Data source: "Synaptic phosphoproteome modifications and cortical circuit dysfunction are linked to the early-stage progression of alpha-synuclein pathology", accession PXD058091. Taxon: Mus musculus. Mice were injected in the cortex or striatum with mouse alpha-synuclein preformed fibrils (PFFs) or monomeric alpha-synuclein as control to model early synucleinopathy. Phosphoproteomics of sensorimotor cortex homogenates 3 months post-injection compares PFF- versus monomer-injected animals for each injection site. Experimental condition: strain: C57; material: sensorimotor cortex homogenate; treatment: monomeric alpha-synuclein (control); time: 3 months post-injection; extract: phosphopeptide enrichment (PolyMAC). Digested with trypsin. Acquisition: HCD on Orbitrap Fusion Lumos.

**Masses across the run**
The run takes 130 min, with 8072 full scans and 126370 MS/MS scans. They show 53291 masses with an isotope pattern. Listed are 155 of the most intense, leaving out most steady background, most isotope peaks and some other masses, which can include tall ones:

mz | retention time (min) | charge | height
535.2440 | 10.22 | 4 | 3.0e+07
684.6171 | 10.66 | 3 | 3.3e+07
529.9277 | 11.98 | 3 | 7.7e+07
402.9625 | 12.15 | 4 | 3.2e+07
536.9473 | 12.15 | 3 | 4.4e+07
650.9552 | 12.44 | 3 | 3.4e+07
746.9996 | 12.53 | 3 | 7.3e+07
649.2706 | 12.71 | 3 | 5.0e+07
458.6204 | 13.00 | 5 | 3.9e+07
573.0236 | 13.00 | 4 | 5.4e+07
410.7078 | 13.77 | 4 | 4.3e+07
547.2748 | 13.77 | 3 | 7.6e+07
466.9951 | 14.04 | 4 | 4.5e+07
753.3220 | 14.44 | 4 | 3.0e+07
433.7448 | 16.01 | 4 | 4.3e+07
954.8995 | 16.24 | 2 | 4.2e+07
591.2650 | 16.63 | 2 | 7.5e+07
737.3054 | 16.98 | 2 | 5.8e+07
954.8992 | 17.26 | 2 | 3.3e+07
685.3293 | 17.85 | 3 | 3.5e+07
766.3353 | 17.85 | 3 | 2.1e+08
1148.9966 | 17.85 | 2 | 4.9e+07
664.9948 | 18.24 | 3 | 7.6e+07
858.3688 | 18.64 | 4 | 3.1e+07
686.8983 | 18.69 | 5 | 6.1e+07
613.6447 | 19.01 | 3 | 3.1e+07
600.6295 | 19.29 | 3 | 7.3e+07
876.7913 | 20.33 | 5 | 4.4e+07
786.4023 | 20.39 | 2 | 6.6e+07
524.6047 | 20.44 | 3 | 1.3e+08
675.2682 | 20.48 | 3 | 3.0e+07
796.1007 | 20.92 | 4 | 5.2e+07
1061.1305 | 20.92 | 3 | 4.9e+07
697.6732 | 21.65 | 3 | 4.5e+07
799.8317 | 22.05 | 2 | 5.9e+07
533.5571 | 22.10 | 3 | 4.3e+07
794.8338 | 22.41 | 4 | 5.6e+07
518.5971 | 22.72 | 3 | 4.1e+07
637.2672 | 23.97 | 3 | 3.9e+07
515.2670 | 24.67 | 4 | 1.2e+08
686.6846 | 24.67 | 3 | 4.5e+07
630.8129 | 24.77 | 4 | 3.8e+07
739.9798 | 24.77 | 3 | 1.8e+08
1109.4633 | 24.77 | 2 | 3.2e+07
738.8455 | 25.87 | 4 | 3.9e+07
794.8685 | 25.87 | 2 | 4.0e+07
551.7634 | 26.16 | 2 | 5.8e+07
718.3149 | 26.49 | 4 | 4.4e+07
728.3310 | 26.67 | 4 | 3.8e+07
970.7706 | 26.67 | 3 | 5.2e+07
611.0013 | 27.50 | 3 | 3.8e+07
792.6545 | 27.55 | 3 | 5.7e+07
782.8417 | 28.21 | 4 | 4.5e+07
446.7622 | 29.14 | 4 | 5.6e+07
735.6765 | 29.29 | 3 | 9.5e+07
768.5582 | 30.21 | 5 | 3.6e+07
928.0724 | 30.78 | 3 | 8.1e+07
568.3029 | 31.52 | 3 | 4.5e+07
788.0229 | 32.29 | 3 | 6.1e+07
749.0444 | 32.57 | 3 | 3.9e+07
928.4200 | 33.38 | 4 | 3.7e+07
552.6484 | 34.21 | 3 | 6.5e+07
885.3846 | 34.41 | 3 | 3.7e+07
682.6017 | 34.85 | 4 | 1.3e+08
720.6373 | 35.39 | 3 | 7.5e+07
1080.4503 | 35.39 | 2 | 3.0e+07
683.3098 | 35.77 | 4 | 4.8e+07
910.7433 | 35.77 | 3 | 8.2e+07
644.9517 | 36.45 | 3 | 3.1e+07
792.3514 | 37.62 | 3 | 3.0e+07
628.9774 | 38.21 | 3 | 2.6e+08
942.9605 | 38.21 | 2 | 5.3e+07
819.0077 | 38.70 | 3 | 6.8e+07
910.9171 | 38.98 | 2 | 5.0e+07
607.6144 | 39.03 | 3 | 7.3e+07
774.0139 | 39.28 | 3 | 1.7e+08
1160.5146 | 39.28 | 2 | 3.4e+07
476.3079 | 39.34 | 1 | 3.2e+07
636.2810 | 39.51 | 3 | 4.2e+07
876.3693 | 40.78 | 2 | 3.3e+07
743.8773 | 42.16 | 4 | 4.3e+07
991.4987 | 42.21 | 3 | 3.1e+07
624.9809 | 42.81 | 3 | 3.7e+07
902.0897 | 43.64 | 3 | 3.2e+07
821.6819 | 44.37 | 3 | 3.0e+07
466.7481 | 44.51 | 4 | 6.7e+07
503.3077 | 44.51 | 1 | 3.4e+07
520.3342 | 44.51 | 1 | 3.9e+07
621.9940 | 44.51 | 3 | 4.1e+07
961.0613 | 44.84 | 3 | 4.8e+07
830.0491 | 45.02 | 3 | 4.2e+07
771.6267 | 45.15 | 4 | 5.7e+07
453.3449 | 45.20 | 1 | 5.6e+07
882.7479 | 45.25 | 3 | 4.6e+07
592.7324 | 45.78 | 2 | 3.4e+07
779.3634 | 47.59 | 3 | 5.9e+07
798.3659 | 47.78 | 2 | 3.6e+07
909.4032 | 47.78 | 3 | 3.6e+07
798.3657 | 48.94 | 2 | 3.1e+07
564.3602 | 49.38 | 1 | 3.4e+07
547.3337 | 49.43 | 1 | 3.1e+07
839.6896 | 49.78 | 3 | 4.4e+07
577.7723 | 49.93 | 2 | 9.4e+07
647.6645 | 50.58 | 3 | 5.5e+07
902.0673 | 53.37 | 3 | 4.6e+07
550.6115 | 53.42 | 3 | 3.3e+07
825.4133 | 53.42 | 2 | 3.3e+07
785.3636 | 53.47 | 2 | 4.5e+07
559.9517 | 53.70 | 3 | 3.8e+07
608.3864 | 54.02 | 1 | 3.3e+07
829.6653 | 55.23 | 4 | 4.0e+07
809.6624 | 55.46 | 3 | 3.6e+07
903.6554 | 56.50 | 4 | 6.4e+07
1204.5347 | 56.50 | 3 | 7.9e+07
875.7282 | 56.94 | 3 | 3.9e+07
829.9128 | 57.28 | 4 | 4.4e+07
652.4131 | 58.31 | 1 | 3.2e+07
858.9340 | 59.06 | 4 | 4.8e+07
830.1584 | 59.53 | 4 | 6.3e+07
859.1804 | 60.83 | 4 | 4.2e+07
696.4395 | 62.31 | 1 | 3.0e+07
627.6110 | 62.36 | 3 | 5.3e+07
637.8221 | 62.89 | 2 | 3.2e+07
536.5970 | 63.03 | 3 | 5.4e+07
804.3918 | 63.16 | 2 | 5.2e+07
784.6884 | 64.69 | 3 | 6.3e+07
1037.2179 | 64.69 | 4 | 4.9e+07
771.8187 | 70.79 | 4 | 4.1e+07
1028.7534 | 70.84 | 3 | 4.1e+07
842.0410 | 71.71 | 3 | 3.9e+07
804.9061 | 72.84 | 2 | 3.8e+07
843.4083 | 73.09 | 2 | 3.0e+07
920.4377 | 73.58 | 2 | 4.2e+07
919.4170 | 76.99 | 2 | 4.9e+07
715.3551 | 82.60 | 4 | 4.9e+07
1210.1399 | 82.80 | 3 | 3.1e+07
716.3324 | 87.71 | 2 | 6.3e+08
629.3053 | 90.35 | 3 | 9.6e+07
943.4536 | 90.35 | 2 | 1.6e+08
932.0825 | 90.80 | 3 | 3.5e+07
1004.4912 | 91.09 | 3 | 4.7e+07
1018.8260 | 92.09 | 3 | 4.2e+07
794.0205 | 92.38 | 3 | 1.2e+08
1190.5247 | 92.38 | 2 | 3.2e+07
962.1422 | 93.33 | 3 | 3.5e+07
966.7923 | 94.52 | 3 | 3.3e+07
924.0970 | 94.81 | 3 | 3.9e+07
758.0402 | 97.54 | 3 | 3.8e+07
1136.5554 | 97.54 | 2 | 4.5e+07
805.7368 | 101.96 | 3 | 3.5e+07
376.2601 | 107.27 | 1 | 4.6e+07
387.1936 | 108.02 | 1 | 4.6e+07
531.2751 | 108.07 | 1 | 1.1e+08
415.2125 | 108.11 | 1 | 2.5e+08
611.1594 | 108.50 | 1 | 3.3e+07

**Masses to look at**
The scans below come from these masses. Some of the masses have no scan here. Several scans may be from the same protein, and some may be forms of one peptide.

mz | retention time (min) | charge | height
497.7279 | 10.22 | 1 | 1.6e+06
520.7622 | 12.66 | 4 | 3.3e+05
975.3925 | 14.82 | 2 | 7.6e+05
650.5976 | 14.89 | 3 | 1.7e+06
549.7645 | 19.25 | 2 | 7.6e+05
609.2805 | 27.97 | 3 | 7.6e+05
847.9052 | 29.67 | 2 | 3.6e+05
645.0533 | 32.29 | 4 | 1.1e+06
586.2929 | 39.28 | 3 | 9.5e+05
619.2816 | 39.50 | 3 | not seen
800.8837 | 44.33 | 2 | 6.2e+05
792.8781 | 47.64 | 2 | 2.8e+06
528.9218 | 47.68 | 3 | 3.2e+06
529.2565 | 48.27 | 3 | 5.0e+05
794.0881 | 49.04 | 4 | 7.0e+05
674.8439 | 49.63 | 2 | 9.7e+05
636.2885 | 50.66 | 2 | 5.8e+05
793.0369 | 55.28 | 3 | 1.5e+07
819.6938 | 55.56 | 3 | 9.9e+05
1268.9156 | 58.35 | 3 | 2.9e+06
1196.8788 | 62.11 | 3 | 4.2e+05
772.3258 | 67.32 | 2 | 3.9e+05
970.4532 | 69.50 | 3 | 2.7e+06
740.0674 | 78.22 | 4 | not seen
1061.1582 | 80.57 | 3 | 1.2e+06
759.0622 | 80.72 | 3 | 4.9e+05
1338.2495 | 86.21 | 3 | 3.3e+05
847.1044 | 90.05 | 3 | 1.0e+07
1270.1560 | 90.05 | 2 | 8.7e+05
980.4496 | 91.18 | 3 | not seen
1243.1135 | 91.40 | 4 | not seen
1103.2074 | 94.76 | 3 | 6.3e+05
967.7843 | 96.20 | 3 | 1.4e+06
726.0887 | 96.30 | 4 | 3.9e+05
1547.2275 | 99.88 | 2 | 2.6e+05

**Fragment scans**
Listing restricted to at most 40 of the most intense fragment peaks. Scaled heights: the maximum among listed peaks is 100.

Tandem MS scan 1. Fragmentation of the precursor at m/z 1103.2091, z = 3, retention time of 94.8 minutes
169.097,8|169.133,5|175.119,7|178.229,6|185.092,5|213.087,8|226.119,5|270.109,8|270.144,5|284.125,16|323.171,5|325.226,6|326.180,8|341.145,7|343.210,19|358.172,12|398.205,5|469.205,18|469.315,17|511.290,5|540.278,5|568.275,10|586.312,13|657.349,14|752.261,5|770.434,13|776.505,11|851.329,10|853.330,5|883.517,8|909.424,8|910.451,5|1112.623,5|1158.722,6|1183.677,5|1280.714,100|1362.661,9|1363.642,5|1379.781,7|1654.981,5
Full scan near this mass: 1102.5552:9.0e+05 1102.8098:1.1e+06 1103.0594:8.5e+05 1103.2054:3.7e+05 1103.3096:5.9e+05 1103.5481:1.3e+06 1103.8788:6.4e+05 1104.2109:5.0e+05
Explained peaks: internal PA (169.10); y1 (175.12); internal PD-28 (185.09); internal PD (213.09); internal GPD (270.11); internal PAT (270.14); internal PDA (284.13); y3-17 (326.18); internal GPDA (341.15); y3 (343.21); internal PATQ (398.21); internal PADGQ (469.21); internal PATQL (511.29); internal PADGQV (568.28); y5 (586.31); y6 (657.35); y7 (770.43); y8 (883.52); b10-98 (909.42); y10 (1112.62); y12 (1280.71); b15-98 (1362.66); y13 (1379.78)
Call: TLDGEAGS(ph)PVGPDALPADGQVPATQLLAGWPAR (likely, 65%); else T(ph)LDGEAGSPVGPDALPADGQVPATQLLAGWPAR (unlikely, 25%)
The peaks do not settle the modification site.

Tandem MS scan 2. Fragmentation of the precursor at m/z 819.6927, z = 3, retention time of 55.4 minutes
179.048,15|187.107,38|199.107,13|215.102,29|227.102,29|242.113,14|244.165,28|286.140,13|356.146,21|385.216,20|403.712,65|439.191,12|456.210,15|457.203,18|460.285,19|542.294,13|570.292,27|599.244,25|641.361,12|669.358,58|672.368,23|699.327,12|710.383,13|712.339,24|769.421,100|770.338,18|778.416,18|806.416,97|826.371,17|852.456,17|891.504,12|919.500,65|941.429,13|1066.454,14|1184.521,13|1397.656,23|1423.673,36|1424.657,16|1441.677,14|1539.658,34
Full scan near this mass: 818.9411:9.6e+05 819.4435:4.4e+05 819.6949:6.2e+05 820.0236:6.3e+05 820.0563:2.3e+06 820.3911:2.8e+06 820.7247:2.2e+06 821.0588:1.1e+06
Explained peaks: a2 (187.11); b2 (215.10); b3 (286.14); y7^2 (385.22); b5-98 (456.21); y4 (460.29); y6 (672.37); y7 (769.42); y8-98 (852.46)
Call: DVATS(ph)PISPTENNTT(ph)PPDALTR (possible, 40%); else DVATSPIS(ph)PTENNTT(ph)PPDALTR (unlikely, 25%); else DVATS(ph)PIS(ph)PTENNTTPPDALTR (unlikely, 5%)
The peaks do not settle the modification site.

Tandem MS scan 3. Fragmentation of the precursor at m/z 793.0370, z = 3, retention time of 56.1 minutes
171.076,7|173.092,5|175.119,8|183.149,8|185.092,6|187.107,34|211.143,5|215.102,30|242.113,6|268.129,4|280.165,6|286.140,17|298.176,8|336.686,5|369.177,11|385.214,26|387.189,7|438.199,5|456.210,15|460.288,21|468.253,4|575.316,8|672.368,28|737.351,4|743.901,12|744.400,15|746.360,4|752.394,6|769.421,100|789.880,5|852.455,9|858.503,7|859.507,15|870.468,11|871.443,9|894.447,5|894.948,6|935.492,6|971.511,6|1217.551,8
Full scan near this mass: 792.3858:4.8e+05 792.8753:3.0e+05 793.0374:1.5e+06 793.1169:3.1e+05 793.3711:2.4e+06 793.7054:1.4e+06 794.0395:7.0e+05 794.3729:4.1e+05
Explained peaks: internal AT (173.09); y1 (175.12); internal PI-28 (183.15); internal SP (185.09); a2 (187.11); internal PI (211.14); b2 (215.10); b3-18 (268.13); internal SPI-18 (280.17); b3 (286.14); internal SPI (298.18); y6^2 (336.69); b4-18 (369.18); y7^2 (385.21); b4 (387.19); b5-18 (456.21); y4 (460.29); y5 (575.32); y6 (672.37); y7-17 (752.39); y7 (769.42); y8-18 (852.46); y8 (870.47); y9 (971.51)
Call: DVATSPIS(ph)PTENNTTPPDALTR (possible, 60%); else DVATS(ph)PISPTENNTTPPDALTR (unlikely, 20%); else DVATSPISPT(ph)ENNTTPPDALTR (unlikely, 10%)
The peaks do not settle the modification site.

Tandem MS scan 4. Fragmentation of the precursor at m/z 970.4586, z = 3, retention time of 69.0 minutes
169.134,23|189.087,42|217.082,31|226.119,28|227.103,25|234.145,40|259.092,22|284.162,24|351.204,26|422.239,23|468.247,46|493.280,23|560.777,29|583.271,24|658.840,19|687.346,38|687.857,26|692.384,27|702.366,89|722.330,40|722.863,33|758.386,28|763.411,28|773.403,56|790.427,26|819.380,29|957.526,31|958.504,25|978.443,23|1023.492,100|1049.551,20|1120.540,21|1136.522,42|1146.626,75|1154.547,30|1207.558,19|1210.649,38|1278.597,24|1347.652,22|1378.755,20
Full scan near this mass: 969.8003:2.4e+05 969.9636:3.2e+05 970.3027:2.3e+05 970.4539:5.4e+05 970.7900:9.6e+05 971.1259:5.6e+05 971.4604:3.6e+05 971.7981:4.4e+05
Explained peaks: b2 (189.09); y2 (234.15); b3-18 (284.16); internal PPVG (351.20); internal PPVGA (422.24); y4 (468.25); internal PPVGAA (493.28); b10^2 (560.78); y5 (583.27); b12^2 (658.84); b13^2 (687.35); internal PQHVME (722.33); b14^2 (722.86); b15^2 (758.39); b7 (763.41); b9 (1023.49); b10 (1120.54)
Call: TSLPQHVMEPPVGAAAAGTS(ph)GSSLDSFSK (unlikely, 30%); else TSLPQHVMEPPVGAAAAGT(ph)SGSSLDSFSK (unlikely, 25%); else TSLPQHVMEPPVGAAAAGTSGS(ph)SLDSFSK (unlikely, 15%); else TSLPQHVMEPPVGAAAAGTSGSS(ph)LDSFSK (unlikely, 15%)
The peaks do not settle the modification site.

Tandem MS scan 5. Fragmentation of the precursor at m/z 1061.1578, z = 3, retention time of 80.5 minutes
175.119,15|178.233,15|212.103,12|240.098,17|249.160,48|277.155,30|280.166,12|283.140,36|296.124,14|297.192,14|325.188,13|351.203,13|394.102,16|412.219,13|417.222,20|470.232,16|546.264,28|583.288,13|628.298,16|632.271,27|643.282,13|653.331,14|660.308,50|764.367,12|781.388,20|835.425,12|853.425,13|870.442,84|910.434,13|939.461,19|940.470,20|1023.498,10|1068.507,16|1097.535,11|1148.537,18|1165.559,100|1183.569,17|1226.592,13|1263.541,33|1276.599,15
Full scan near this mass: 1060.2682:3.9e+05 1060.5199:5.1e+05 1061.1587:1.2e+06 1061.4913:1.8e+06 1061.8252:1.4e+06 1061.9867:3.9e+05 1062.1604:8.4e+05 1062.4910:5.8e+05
Explained peaks: y1 (175.12); internal PGG (212.10); a2 (249.16); b2 (277.16); internal PGQ (283.14); internal PLN (325.19); internal PES(ph) (394.10); internal PGGLS (412.22); y3 (417.22); y8-98^2 (470.23); y4 (546.26); y10-98^2 (583.29); y10^2 (632.27); y5-17 (643.28); y5 (660.31); y7-17 (853.43); y7 (870.44); y8-98 (939.46); y8-98 M+1 (940.47); y9-98 (1068.51); y10-98 (1165.56); y10 (1263.54)
Call: YIFSPGGLSESPGQLEQQPES(ph)PLNENQR (probable, 90%)

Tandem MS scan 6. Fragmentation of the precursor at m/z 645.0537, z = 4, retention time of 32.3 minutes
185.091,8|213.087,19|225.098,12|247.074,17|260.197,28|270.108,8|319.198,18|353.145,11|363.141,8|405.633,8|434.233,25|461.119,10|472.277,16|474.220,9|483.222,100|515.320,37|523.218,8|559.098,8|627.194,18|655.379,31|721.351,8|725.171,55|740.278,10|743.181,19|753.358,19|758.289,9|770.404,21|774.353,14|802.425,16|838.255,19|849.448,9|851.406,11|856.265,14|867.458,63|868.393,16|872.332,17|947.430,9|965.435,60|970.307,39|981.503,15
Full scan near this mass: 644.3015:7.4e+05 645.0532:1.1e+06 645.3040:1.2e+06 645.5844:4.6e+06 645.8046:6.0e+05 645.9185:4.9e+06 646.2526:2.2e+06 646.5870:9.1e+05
Explained peaks: b2 (247.07); y2 (260.20); y4 (472.28); y14-98^2 (802.43); y14^2 (851.41); y17-98^2 (981.50)
Call: MDTAVETQPTC(cam)RS(ph)PSHKVPDLK (unlikely, 35%); else MDTAVETQPTC(cam)RSPS(ph)HKVPDLK (unlikely, 15%); else MDTAVETQPT(ph)C(cam)RSPSHKVPDLK (unlikely, 5%)
The peaks do not settle the modification site.

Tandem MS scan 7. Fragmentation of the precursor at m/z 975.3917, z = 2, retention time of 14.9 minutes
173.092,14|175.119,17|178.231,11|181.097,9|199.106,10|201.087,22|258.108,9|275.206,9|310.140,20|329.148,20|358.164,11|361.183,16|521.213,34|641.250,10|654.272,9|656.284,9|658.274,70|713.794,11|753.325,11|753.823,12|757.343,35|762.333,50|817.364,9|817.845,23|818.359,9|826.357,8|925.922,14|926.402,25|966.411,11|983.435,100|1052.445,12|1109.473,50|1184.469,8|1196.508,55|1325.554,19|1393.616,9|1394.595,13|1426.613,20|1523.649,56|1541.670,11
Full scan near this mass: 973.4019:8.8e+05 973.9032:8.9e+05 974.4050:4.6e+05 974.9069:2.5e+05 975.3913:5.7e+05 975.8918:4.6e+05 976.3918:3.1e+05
Explained peaks: a2 (173.09); y1 (175.12); internal PT-18 (181.10); internal PT (199.11); b2 (201.09); internal EQ (258.11); b3 (329.15); y3 (361.18); y4 (521.21); y5-17 (641.25); b6 (656.28); y5 (658.27); y6 (757.34); y14-98^2 (762.33); y15-98^2 (826.36); p-98^2 (926.40); b10-98 (966.41); y8 (983.44); y10-98 (1109.47); y11-98 (1196.51); y12-98 (1325.55); y14-98 (1523.65)
Call: AEQPTESGS(ph)PEVHC(cam)GER (confident, 99%)

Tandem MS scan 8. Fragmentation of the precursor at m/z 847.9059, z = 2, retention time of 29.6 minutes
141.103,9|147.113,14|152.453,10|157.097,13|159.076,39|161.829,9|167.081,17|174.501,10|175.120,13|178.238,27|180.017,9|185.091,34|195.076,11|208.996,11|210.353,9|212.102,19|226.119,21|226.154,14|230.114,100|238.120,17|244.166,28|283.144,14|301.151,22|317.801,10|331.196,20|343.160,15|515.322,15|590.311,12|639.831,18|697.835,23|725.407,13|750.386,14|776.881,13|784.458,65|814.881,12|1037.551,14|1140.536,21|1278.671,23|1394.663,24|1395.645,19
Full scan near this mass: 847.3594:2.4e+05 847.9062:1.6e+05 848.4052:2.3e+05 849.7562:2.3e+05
Explained peaks: y1 (147.11); internal PS-28 (157.10); b2 (159.08); internal PS-18 (167.08); internal PS (185.09); b3-18 (212.10); y2-18 (226.15); b3 (230.11); y2 (244.17); b4-18 (283.14); b4 (301.15); y3 (331.20); y5 (515.32); y14^2 (697.84); y8 (784.46); y14 (1394.66)
Call: SAAAPSAS(ph)STPTAIASPK (unlikely, 35%); else SAAAPSASS(ph)TPTAIASPK (unlikely, 20%); else SAAAPSASST(ph)PTAIASPK (unlikely, 15%); else SAAAPS(ph)ASSTPTAIASPK (unlikely, 15%)
The peaks do not settle the modification site.

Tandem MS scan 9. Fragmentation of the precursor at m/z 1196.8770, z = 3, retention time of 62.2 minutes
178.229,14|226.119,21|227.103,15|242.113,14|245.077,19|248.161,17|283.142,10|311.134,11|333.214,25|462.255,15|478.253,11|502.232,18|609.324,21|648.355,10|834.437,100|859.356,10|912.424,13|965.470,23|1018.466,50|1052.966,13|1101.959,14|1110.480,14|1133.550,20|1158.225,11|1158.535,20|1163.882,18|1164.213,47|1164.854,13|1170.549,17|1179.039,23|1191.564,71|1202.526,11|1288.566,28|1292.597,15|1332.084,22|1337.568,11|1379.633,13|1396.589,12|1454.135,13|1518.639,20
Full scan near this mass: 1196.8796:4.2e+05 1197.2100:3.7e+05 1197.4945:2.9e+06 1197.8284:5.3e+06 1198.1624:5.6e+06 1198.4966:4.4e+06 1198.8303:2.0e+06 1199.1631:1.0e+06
Explained peaks: b2 (245.08); y2 (248.16); y4 (478.25); y6 (648.36); y10 (1133.55); p-98^3 (1163.88); p-98^3 M+1 (1164.21); b23-98^2 (1179.04); b25-18^2 (1332.08)
Call: DELS(ph)LEDSSRGESPVTADVSRGSPEC(cam)VGLTETK picked at isotope +1 (unlikely, 20%); else DELSLEDSSRGES(ph)PVTADVSRGSPEC(cam)VGLTETK picked at isotope +1 (unlikely, 15%); else DELSLEDSSRGESPVTADVSRGS(ph)PEC(cam)VGLTETK picked at isotope +1 (unlikely, 10%)
The peaks do not settle the modification site.

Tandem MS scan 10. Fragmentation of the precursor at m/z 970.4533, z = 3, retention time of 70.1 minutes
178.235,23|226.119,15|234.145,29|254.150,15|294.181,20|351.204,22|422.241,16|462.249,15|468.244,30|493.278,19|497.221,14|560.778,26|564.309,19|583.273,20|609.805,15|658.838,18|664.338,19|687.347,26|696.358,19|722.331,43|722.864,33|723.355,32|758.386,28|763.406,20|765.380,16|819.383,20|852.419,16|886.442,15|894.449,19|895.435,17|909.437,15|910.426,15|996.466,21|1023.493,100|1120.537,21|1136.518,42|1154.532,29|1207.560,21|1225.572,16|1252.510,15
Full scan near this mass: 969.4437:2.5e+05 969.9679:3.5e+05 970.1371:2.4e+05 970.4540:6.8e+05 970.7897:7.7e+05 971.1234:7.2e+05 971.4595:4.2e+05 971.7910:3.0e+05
Explained peaks: internal PQ (226.12); y2 (234.15); internal PVG (254.15); internal PPV (294.18); internal PPVG (351.20); internal PPVGA (422.24); internal PQHV (462.25); y4 (468.24); internal PPVGAA (493.28); internal HVME (497.22); b10^2 (560.78); y5 (583.27); b12^2 (658.84); b6 (664.34); b13^2 (687.35); y6 (696.36); internal PQHVME (722.33); b14^2 (722.86); b15^2 (758.39); b7 (763.41); y7-98 (765.38); y8-98 (852.42); b8 (894.45); y9-98 (909.44); y10-98 (996.47); b9 (1023.49); b10 (1120.54); y12-98 (1154.53); y13-98 (1225.57); y12 (1252.51)
Call: TSLPQHVMEPPVGAAAAGTSGSS(ph)LDSFSK (likely, 70%); else TSLPQHVMEPPVGAAAAGTSGS(ph)SLDSFSK (unlikely, 25%)
The peaks do not settle the modification site.

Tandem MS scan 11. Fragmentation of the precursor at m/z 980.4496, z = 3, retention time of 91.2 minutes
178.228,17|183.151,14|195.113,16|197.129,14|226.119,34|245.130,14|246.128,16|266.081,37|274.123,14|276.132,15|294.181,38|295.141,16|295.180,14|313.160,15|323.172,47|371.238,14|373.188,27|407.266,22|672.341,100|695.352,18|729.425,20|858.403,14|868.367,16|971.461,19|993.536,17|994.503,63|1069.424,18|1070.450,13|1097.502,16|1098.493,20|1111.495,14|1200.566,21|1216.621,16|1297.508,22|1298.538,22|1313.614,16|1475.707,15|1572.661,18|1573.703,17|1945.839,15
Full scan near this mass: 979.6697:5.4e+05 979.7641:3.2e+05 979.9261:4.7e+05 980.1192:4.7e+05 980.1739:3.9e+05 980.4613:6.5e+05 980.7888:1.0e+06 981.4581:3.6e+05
Explained peaks: y2 (266.08); internal PPV (294.18); b3-98 (313.16); internal PPQ (323.17); internal FQP (373.19); internal PPVL (407.27); y6 (672.34); b8 (868.37); b10-98 (971.46); y9 (994.50); b10 (1069.42); b14 (1572.66); b17 (1945.84)
Call: RSS(ph)AGSLESNVEFQPFQ(deam)PPQPPVLC(cam)S (possible, 45%); else RSS(ph)AGSLESN(deam)VEFQPFQPPQPPVLC(cam)S (unlikely, 10%); else RS(ph)SAGSLESNVEFQPFQPPQPPVLC(cam)S picked at isotope +1 (unlikely, 10%); else RSS(ph)AGSLESNVEFQ(deam)PFQPPQPPVLC(cam)S (unlikely, 10%)

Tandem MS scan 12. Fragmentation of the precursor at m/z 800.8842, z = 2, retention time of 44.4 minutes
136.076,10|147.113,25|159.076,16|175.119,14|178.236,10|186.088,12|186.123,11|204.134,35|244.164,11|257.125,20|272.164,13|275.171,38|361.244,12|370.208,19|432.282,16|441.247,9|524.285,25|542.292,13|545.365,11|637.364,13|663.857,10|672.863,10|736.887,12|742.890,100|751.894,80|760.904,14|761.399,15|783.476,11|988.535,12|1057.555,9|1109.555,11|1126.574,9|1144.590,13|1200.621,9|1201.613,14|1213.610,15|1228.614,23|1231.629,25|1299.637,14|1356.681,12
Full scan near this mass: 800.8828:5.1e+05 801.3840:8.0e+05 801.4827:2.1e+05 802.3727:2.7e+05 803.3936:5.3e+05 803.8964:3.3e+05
Explained peaks: y1 (147.11); b2 (159.08); y2-18 (186.12); y2 (204.13); a3 (244.16); y3 (275.17); y13-98^2 (672.86); p-98^2 (751.89); y9 (988.54); y10-98 (1057.56); y11-98 (1144.59); b12-98 (1228.61); y12-98 (1231.63); b14-98 (1356.68)
Call: SALSSS(ph)LRDLSEAGK (probable, 85%); else SALSS(ph)SLRDLSEAGK (unlikely, 10%)
The peaks do not settle the modification site.

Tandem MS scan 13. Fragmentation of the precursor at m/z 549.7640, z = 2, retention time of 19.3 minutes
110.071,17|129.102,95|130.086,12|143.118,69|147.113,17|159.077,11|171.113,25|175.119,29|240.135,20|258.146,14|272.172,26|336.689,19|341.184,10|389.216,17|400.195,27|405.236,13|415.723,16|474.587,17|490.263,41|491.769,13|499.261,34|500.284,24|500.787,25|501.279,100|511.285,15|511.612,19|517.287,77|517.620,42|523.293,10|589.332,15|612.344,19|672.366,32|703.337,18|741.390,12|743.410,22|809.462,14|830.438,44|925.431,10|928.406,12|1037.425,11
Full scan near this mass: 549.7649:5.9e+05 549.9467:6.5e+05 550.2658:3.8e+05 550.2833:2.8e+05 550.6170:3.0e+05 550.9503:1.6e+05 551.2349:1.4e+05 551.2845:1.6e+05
Explained peaks: y1-18 (129.10); y1-17 (130.09); a2 (143.12); y1 (147.11); b2 (171.11); b3-18 (240.14); b3 (258.15); y7-98^2 (336.69); y4 (389.22); y9-98^2 (415.72); y5 (490.26); b6-98 (511.29); y6 (589.33); b7-98 (612.34); y7-98 (672.37); y8-98 (743.41); y9-98 (830.44); y9 (928.41)
Call: GLSAT(ph)VTGGQK (probable, 95%); else GLS(ph)ATVTGGQK (unlikely, 5%)
The peaks do not settle the modification site.

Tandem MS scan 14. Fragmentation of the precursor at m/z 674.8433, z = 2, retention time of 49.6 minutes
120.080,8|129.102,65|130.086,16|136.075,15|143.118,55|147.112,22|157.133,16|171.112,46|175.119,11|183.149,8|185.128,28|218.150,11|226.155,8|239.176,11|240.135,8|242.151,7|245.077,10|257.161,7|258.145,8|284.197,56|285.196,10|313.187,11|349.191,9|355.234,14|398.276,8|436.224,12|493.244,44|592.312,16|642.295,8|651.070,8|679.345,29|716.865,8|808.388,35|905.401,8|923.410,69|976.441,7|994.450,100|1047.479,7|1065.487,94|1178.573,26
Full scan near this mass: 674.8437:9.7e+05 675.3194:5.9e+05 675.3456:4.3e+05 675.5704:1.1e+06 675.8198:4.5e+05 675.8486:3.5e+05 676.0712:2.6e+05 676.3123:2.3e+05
Explained peaks: y1-18 (129.10); y1-17 (130.09); a2 (143.12); y1 (147.11); internal LA-28 (157.13); b2 (171.11); internal LA (185.13); y2 (218.15); internal DE (245.08); b3 (284.20); y3 (349.19); b4 (355.23); y4 (436.22); y5 (493.24); y6 (592.31); y7 (679.35); y8 (808.39); y9-18 (905.40); y9 (923.41); y10-18 (976.44); y10 (994.45); y11-18 (1047.48); y11 (1065.49); y12 (1178.57)
Call: GILAADESVGSMAK (confident, 99%)

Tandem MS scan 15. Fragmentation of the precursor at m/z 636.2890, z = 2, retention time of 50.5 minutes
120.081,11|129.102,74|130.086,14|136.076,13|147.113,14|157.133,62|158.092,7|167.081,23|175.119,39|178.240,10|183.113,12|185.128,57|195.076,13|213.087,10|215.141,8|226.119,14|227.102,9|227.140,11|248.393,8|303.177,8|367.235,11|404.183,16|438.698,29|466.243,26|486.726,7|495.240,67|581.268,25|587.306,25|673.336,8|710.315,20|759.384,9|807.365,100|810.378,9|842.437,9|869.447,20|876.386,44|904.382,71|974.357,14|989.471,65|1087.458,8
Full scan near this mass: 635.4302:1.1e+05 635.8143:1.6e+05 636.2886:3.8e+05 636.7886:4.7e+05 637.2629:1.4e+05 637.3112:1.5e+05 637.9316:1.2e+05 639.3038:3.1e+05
Explained peaks: imm(Y) (136.08); a2 (157.13); y1-17 (158.09); y1 (175.12); b2 (185.13); internal PE (227.10); y2 (303.18); b4-98 (367.24); y6^2 (404.18); y7-98^2 (438.70); y3 (466.24); y8-98^2 (495.24); y4 (581.27); p-98^2 (587.31); y5 (710.32); y6 (807.37); y7-98 (876.39); y7 (974.36); y8-98 (989.47); y8 (1087.46)
Call: ALLS(ph)PEDYQR (confident, 99%)

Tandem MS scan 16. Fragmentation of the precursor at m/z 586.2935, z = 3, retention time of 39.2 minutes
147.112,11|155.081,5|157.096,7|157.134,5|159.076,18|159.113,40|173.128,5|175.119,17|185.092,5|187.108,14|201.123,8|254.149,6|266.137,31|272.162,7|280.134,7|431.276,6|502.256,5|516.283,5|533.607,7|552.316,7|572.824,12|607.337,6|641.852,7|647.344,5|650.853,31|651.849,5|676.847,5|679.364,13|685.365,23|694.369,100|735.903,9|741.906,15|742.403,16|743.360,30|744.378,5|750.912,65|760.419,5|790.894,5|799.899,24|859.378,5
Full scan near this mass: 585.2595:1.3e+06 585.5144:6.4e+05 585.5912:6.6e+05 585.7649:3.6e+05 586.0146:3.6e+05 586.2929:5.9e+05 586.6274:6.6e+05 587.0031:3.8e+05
Explained peaks: b2 (159.08); internal LS-28 (173.13); y1 (175.12); internal LS (201.12); b3-18 (254.15); b3 (272.16); y4 (431.28); y9^2 (516.28); y10^2 (572.82); y11-98^2 (607.34); y6 (647.34); y12-98^2 (650.85); y13-98^2 (694.37); y13^2 (743.36); y14-98^2 (750.91); y7 (760.42); y14-18^2 (790.89); y14^2 (799.90)
Call: SALSSS(ph)LRDLSEAGKR (probable, 95%)

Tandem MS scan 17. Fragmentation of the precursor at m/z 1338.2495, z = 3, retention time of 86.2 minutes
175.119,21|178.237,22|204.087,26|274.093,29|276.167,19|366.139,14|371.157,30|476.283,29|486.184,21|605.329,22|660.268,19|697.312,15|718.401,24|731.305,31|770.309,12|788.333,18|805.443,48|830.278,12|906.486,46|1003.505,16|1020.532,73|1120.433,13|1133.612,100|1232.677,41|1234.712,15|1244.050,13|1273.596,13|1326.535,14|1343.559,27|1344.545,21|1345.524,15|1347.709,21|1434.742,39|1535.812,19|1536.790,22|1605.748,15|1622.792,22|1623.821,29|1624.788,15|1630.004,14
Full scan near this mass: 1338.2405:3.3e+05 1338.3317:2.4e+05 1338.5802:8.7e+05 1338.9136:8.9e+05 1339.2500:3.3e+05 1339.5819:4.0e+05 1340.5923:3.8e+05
Explained peaks: y1 (175.12); y2 (276.17); internal PSAD (371.16); y4 (476.28); internal PSADD (486.18); y5 (605.33); b6-98 (660.27); y6 (718.40); b7-98 (731.31); b8-98 (788.33); y7 (805.44); y8 (906.49); y9-17 (1003.51); y9 (1020.53); y10 (1133.61); y11 (1232.68); b13-98 (1343.56); y12 (1347.71); y13 (1434.74)
Call: KS(ph)MSEDAGPQESNPSADDFTSESTSDVLNTSLETVTR (possible, 50%); else KSMS(ph)EDAGPQESNPSADDFTSESTSDVLNTSLETVTR (possible, 45%)
The peaks do not settle the modification site.

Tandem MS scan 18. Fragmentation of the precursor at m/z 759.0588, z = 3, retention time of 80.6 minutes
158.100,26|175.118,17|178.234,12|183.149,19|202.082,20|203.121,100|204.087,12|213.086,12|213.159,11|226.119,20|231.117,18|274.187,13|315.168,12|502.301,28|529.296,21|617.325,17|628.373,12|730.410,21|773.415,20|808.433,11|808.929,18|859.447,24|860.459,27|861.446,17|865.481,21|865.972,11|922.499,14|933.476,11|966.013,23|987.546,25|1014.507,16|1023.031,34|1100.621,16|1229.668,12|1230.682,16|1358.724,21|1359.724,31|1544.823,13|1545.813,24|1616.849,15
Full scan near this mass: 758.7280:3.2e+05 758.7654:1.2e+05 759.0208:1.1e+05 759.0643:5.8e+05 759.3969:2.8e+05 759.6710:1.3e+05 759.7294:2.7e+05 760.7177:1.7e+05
Explained peaks: y1 (175.12); internal NS (202.08); a2 (203.12); b2 (231.12); y2 (274.19); internal SNL (315.17); y4 (502.30); y5 (617.33); y6 (730.41); y14^2 (808.43); y14^2 M+1 (808.93); y7 (859.45); y8 (987.55); y9 (1100.62); y10 (1229.67); y10 M+1 (1230.68); y11 (1358.72); y11 M+1 (1359.72); y13 (1544.82)
Call: MVNSNLASVEELKEIDVEVR picked at isotope +1 (probable, 90%)

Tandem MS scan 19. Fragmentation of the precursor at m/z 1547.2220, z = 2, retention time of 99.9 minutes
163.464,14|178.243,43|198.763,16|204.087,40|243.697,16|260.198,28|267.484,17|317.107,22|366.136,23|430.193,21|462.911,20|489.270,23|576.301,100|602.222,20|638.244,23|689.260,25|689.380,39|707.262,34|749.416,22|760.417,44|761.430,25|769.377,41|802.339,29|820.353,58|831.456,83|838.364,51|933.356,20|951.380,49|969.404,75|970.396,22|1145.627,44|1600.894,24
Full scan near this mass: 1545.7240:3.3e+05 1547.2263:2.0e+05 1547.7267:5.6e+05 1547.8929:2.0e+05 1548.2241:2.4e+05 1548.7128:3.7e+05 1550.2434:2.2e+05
Explained peaks: y2 (260.20); internal SND (317.11); internal ISND (430.19); y4 (489.27); y5 (576.30); b7-98 (638.24); y6 (689.38); y7 (760.42); y8 (831.46); b9-98 (838.36); b10-98 (969.40); y11 (1145.63)
Call: S(ph)YSSSSGSLMPSLENLDLSQVAAISNDLK (possible, 50%); else SYSSS(ph)SGSLMPSLENLDLSQVAAISNDLK (unlikely, 5%); else SYSS(ph)SSGSLMPSLENLDLSQVAAISNDLK (unlikely, 5%); else SYSSSS(ph)GSLMPSLENLDLSQVAAISNDLK (unlikely, 5%)
The peaks do not settle the modification site.

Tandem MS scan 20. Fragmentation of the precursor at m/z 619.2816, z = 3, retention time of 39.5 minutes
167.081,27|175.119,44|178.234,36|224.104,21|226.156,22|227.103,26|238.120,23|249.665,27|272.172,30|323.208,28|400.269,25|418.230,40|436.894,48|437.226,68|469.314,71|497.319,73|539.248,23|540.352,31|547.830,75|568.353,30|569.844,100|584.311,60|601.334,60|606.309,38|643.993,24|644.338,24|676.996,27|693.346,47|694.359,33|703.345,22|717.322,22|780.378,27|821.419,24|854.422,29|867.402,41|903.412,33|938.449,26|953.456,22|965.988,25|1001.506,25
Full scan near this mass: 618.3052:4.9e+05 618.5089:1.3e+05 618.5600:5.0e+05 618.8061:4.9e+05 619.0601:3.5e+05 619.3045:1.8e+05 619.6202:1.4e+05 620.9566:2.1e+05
Explained peaks: y4 (418.23); y6 (606.31); y7 (693.35); y8 (780.38); y9 (867.40); y10 (938.45)
Call: DAPIS(ph)PASVASSSSTPSSK (likely, 70%); else DAPISPAS(ph)VASSSSTPSSK (unlikely, 20%)
The peaks do not settle the modification site.

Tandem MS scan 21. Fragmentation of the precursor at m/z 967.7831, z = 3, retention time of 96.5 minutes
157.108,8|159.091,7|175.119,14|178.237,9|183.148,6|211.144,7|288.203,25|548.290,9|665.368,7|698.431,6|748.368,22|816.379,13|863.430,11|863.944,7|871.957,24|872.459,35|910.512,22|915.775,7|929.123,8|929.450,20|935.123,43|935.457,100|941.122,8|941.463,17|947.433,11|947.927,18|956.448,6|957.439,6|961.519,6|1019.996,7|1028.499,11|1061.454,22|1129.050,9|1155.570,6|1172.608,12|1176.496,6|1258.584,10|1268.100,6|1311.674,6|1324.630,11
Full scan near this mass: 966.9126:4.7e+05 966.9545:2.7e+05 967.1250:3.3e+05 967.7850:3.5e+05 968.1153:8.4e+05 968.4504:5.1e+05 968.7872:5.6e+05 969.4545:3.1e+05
Explained peaks: y1-18 (157.11); imm(W) (159.09); y1 (175.12); internal PL-28 (183.15); internal PL (211.14); y2 (288.20); y4 (548.29); b6 (698.43); y6 (748.37); y13-98^2 (816.38); b14-17^2 (863.43); b14^2 (871.96); b14^2 M+1 (872.46); b8 (910.51); p-98^3 (935.12); p-98^3 M+1 (935.46); y15-98^2 (947.43); y15-98^2 M+1 (947.93); b17-98^2 (1028.50); y9-98 (1061.45); b10-17 (1155.57); b10 (1172.61); y10-98 (1176.50); b21-98^2 (1258.58); b11-17 (1311.67)
Call: RPLFLAPDFDRWLDES(ph)DAEMELR (probable, 90%)

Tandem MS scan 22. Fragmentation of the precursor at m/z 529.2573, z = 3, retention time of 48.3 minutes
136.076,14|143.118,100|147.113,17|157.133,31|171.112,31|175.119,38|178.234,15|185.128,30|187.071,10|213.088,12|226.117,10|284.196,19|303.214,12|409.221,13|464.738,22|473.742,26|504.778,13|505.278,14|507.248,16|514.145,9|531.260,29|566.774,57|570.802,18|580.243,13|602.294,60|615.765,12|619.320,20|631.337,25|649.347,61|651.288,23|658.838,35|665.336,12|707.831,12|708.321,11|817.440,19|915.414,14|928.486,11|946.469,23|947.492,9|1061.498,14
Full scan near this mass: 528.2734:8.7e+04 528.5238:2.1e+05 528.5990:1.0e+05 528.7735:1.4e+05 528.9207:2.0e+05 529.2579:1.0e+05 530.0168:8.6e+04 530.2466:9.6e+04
Explained peaks: a2 (143.12); internal LA-28 (157.13); b2 (171.11); y1 (175.12); internal LA (185.13); internal AD (187.07); b3 (284.20); y2 (303.21); y8-98^2 (409.22); y9-98^2 (473.74); y10-98^2 (531.26); y11-98^2 (566.77); y10^2 (580.24); y12-98^2 (602.29); y11^2 (615.77); y6-18 (631.34); y6 (649.35); y12^2 (651.29); y13-98^2 (658.84); y13^2 (707.83); y8-98 (817.44); y8 (915.41); y9-98 (946.47); y10-98 (1061.50)
Call: GILAADES(ph)VGSMAKR picked at isotope +1 (probable, 90%); else GILAADESVGS(ph)MAKR picked at isotope +1 (unlikely, 5%)
The peaks do not settle the modification site.

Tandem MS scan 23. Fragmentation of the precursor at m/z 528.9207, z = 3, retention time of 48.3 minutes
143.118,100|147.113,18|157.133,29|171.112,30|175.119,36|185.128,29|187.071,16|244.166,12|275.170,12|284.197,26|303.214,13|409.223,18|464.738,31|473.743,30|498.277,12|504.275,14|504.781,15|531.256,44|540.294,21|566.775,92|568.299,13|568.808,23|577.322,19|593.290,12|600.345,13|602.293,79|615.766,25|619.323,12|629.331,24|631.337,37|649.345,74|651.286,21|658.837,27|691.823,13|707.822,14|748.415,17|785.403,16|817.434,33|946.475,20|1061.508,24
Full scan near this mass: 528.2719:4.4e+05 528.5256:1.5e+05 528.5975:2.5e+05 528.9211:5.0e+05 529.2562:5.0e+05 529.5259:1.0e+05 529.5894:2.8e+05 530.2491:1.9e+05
Explained peaks: a2 (143.12); internal LA-28 (157.13); b2 (171.11); y1 (175.12); internal LA (185.13); internal AD (187.07); b3 (284.20); y2 (303.21); y8-98^2 (409.22); y9-98^2 (473.74); y10-98^2 (531.26); y11-98^2 (566.78); y12-98^2 (602.29); y11^2 (615.77); y6-18 (631.34); y6 (649.35); y12^2 (651.29); y13-98^2 (658.84); y13^2 (707.82); y7 (748.42); y8-98 (817.43); y9-98 (946.48); y10-98 (1061.51)
Call: GILAADES(ph)VGSMAKR (confident, 98%)

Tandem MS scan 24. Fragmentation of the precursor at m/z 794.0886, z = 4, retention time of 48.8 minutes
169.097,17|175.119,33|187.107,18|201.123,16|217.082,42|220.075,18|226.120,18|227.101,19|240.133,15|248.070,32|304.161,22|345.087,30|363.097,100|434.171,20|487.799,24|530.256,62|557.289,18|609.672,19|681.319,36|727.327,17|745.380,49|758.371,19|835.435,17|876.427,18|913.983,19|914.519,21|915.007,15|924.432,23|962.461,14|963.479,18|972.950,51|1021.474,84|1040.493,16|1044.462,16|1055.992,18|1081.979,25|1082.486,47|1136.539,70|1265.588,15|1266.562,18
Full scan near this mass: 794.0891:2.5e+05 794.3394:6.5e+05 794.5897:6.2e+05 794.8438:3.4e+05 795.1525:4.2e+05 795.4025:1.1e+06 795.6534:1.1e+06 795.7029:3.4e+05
Explained peaks: internal VS-18 (169.10); y1 (175.12); internal VS (187.11); internal LS (201.12); internal SE (217.08); a2 (220.08); internal EP (227.10); b2 (248.07); y2 (304.16); b3-18 (345.09); b3 (363.10); y4 (530.26); y17^3 (681.32); y6 (745.38); y7 (876.43); y16^2 (972.95); y17^2 (1021.47); y18-98^2 (1055.99); y9 (1136.54); y10 (1265.59)
Call: C(cam)SDVSELSSS(ph)PPGPYHQEPYMSKPEER (likely, 65%); else C(cam)SDVSELS(ph)SSPPGPYHQEPYMSKPEER (unlikely, 15%); else C(cam)SDVS(ph)ELSSSPPGPYHQEPYMSKPEER (unlikely, 10%); else C(cam)SDVSELSS(ph)SPPGPYHQEPYMSKPEER (unlikely, 5%)
The peaks do not settle the modification site.

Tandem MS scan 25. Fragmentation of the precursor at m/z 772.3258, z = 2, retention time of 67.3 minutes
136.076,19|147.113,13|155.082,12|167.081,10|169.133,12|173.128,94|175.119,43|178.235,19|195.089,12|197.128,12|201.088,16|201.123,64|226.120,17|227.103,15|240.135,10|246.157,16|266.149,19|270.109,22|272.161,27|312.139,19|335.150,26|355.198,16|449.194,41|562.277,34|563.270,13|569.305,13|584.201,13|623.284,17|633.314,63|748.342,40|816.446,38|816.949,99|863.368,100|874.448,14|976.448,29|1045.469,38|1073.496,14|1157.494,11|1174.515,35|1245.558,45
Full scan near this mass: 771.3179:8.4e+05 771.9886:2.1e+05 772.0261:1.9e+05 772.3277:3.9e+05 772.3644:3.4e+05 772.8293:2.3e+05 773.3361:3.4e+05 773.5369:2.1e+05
Explained peaks: a2 (173.13); y1 (175.12); internal AE (201.09); b2 (201.12); b3 (272.16); y2 (335.15); y3 (449.19); y4 (562.28); y11-98^2 (623.28); y5 (633.31); y6 (748.34); y7 (863.37); y8 (976.45); y9-98 (1045.47); y10-98 (1174.52); y11-98 (1245.56)
Call: SLAES(ph)IDDALNC(cam)R (confident, 99%)

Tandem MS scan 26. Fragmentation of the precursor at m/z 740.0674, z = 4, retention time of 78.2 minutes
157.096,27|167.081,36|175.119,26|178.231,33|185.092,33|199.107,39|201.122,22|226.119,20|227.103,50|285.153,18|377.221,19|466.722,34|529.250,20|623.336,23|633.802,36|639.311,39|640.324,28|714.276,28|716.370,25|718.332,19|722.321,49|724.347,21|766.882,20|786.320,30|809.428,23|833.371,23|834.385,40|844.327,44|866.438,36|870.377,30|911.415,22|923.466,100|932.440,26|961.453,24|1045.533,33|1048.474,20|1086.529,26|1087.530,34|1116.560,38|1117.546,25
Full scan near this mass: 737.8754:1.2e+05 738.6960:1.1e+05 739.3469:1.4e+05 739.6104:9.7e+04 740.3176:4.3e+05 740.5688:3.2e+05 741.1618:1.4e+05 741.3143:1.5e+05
Explained peaks: internal GGGL (285.15); y3 (377.22); y5 (639.31); b13^2 (714.28); y7 (809.43); b7 (833.37); b15^2 (844.33); y8 (866.44); y9 (923.47); b9 (961.45); b10 (1048.47); y10 (1086.53); y10 M+1 (1087.53)
Call: MKDSENKGASS(ph)PDMEPSYGGGLFDMVK (probable, 85%)

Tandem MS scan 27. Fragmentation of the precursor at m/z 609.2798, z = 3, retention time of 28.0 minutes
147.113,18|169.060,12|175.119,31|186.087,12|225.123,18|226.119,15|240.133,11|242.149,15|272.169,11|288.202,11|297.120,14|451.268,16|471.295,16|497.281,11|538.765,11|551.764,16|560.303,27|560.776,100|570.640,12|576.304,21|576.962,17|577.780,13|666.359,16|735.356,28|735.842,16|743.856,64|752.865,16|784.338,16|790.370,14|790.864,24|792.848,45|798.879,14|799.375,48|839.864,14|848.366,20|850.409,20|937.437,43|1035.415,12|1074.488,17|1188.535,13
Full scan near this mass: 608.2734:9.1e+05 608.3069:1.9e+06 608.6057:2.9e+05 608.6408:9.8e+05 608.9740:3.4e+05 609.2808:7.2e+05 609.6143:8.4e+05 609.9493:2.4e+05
Explained peaks: y1 (175.12); internal QG (186.09); b2-17 (225.12); b2 (242.15); y2 (288.20); y3 (451.27); y5 (666.36); y13-98^2 (743.86); y13-17^2 (784.34); y13^2 (792.85); y14-17^2 (848.37); y7-98 (850.41); y8-98 (937.44); y8 (1035.42); y9-98 (1074.49); y10-98 (1188.54)
Call: IQGQLNHSDS(ph)SQYIR (probable, 95%)

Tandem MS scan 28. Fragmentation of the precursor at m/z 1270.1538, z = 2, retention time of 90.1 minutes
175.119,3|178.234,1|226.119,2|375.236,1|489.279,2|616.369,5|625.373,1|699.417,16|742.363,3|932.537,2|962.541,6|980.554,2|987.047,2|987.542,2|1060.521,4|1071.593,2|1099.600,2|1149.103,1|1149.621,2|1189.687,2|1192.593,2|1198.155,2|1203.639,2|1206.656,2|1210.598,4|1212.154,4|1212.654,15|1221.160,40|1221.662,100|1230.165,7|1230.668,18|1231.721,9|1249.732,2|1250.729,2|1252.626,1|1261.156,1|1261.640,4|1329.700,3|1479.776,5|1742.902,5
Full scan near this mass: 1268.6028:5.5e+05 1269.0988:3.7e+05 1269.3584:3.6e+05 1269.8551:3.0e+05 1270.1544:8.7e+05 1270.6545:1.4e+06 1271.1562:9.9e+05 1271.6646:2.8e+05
Explained peaks: y1 (175.12); b3-18 (226.12); y3 (375.24); y4 (489.28); y6 (699.42); y9-98 (962.54); y18-98^2 (987.05); y18-98^2 M+1 (987.54); y9 (1060.52); y21-98^2 (1099.60); b13-18 (1192.59); b13 (1210.60); p-98^2 (1221.16); p-98^2 M+1 (1221.66); y11-98 (1231.72); p-18^2 (1261.16); p-17^2 (1261.64); y11 (1329.70); b15 (1479.78); b18-98 (1742.90)
Call: GSVGPAPSLSELDLRPPS(ph)PINLSR (probable, 90%)

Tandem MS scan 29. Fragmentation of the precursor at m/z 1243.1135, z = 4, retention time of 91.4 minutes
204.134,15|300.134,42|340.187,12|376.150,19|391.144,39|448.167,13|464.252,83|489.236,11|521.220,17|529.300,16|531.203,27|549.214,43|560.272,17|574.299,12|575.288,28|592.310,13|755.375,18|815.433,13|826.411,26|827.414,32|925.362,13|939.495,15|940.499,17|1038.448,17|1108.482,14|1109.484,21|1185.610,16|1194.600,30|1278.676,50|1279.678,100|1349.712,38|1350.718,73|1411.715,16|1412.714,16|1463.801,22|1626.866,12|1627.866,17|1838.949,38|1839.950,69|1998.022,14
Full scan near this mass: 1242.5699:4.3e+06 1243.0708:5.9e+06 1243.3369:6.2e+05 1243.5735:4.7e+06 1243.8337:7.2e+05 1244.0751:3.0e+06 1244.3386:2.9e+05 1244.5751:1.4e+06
Explained peaks: no ion series assigned
Call: not identified

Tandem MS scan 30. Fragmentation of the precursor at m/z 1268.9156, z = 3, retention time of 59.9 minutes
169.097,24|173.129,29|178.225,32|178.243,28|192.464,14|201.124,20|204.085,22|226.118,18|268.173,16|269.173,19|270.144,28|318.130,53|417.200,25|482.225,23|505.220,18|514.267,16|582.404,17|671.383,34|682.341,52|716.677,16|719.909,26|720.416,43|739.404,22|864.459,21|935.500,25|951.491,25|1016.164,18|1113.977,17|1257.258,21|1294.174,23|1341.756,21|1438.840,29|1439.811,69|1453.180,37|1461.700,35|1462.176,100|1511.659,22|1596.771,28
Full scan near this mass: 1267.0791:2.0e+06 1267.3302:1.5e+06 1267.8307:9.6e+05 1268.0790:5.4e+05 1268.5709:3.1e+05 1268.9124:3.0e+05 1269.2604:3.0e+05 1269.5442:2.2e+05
Explained peaks: a2 (173.13); b2 (201.12); b3-18 (270.14); internal SET (318.13); b4 (417.20); y4 (514.27); y12^2 (671.38); y13^2 (719.91); y13^2 M+1 (720.42); y7 (864.46); y8 (935.50); y12 (1341.76); y13 (1438.84); b31-98^2 (1596.77)
Call: TVSETPAVPPVSEDEDDDDDAT(ph)PPPVIAPRPEHTK picked at isotope +1 (unlikely, 25%); else TVSETPAVPPVS(ph)EDEDDDDDATPPPVIAPRPEHTK picked at isotope +1 (unlikely, 20%); else TVSET(ph)PAVPPVSEDEDDDDDATPPPVIAPRPEHTK picked at isotope +1 (unlikely, 10%)
The peaks do not settle the modification site.

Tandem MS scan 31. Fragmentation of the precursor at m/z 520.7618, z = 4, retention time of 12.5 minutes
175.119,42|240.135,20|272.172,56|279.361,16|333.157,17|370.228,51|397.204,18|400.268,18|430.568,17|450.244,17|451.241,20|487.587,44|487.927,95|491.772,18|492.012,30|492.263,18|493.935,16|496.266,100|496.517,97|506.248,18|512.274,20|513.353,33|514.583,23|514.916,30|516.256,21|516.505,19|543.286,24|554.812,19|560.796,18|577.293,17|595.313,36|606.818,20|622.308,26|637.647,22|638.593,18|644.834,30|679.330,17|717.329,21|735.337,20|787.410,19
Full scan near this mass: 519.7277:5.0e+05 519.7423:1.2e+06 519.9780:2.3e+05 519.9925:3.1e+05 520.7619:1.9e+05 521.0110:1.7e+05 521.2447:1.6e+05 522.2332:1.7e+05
Explained peaks: y1 (175.12); y2 (272.17); y6^2 (370.23); y3 (400.27); p-98^4 (496.27); p-98^4 M+1 (496.52); y4 (513.35); p-18^4 (516.26); p-17^4 (516.51); y10-98^2 (554.81); b12-98^2 (622.31); b7 (787.41)
Call: LRQQSSSSKGDS(ph)PELKPR (probable, 85%)

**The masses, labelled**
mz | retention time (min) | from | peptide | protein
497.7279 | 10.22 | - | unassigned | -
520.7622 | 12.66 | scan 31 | LRQQSSSSKGDS(ph)PELKPR | Dab2ip
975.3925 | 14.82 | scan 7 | AEQPTESGS(ph)PEVHC(cam)GER | Tyro3
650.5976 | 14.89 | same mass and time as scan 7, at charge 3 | AEQPTESGS(ph)PEVHC(cam)GER | Tyro3
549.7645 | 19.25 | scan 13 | GLSAT(ph)VTGGQK (site uncertain) | Plp1
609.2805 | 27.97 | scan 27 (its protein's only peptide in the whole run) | IQGQLNHSDS(ph)SQYIR | Evi5l (rests on one peptide)
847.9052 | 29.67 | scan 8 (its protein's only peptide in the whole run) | SAAAPSAS(ph)STPTAIASPK (site uncertain) | Gabra3 (rests on one peptide)
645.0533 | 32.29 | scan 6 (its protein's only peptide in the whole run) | MDTAVETQPTC(cam)RS(ph)PSHKVPDLK (only a guess) | Chrna4, if the peptide is right (rests on one peptide)
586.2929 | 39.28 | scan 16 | SALSSS(ph)LRDLSEAGKR | Iqsec1
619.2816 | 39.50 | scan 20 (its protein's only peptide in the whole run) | DAPIS(ph)PASVASSSSTPSSK (site uncertain) | Tle4 (rests on one peptide)
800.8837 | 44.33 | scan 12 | SALSSS(ph)LRDLSEAGK (site uncertain) | Iqsec1
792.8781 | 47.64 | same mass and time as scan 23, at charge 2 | GILAADES(ph)VGSMAKR | Aldoc
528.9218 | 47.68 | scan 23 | GILAADES(ph)VGSMAKR | Aldoc
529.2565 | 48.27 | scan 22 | GILAADES(ph)VGSMAKR picked at isotope +1 (site uncertain) | Aldoc
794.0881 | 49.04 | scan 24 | C(cam)SDVSELSSS(ph)PPGPYHQEPYMSKPEER (site uncertain) | Prkab1
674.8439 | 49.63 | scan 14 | GILAADESVGSMAK | Aldoc
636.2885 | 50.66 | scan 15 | ALLS(ph)PEDYQR | Rbck1
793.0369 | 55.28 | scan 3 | DVATSPIS(ph)PTENNTTPPDALTR (site uncertain) | Pak1
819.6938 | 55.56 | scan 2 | DVATS(ph)PISPTENNTT(ph)PPDALTR (only a guess) | Pak1, if the peptide is right
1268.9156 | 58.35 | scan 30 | TVSETPAVPPVSEDEDDDDDAT(ph)PPPVIAPRPEHTK picked at isotope +1 (only a guess) | Pak1, if the peptide is right
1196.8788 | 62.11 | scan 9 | DELS(ph)LEDSSRGESPVTADVSRGSPEC(cam)VGLTETK picked at isotope +1 (only a guess) | Stim2, if the peptide is right
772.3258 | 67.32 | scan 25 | SLAES(ph)IDDALNC(cam)R | Iqsec1
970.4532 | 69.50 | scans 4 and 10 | TSLPQHVMEPPVGAAAAGTSGSS(ph)LDSFSK (site uncertain) | Prrt3
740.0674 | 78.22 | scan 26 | MKDSENKGASS(ph)PDMEPSYGGGLFDMVK | Dnajc6
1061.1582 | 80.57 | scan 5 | YIFSPGGLSESPGQLEQQPES(ph)PLNENQR | Tyro3
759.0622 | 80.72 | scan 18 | MVNSNLASVEELKEIDVEVR picked at isotope +1 | Pdha1
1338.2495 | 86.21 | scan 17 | KS(ph)MSEDAGPQESNPSADDFTSESTSDVLNTSLETVTR (site uncertain) | Avl9
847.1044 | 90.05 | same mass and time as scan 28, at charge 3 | GSVGPAPSLSELDLRPPS(ph)PINLSR | Prrt3
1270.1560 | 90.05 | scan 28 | GSVGPAPSLSELDLRPPS(ph)PINLSR | Prrt3
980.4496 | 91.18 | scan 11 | RSS(ph)AGSLESNVEFQPFQ(deam)PPQPPVLC(cam)S (only a guess) | Iqsec1, if the peptide is right
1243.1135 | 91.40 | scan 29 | unassigned | -
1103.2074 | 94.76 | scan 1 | TLDGEAGS(ph)PVGPDALPADGQVPATQLLAGWPAR (site uncertain) | Dab2ip
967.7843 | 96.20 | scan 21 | RPLFLAPDFDRWLDES(ph)DAEMELR | Hacd3
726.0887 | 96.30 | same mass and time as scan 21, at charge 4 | RPLFLAPDFDRWLDES(ph)DAEMELR | Hacd3
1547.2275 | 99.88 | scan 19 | S(ph)YSSSSGSLMPSLENLDLSQVAAISNDLK (uncertain) | Nefl, if the peptide is right

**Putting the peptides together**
- Scans 1 and 31: 2 peptides of Disabled homolog 2-interacting protein (Dab2ip, Q3UHC7). These scans cover residues 756-788 and 967-984 of its 1189 residues.
- Scans 4, 10 and 28: 2 peptides of Proline-rich transmembrane protein 3 (Prrt3, Q6PE13). These scans cover residues 782-805 and 873-901 of its 971 residues.
- Scans 5 and 7: 2 peptides of Tyrosine-protein kinase receptor TYRO3 (Tyro3, P55144). These scans cover residues 800-816 and 839-866 of its 880 residues.
- Scans 12, 16 and 25: 3 peptides of IQ motif and SEC7 domain-containing protein 1 (Iqsec1, Q8R0S2). These scans cover residues 247-259 and 918-933 of its 961 residues. Scan 11 may belong here too.
- Scans 14, 22 and 23: 2 peptides of Fructose-bisphosphate aldolase C (Aldoc, P05063). These scans cover residues 29-43 of its 363 residues.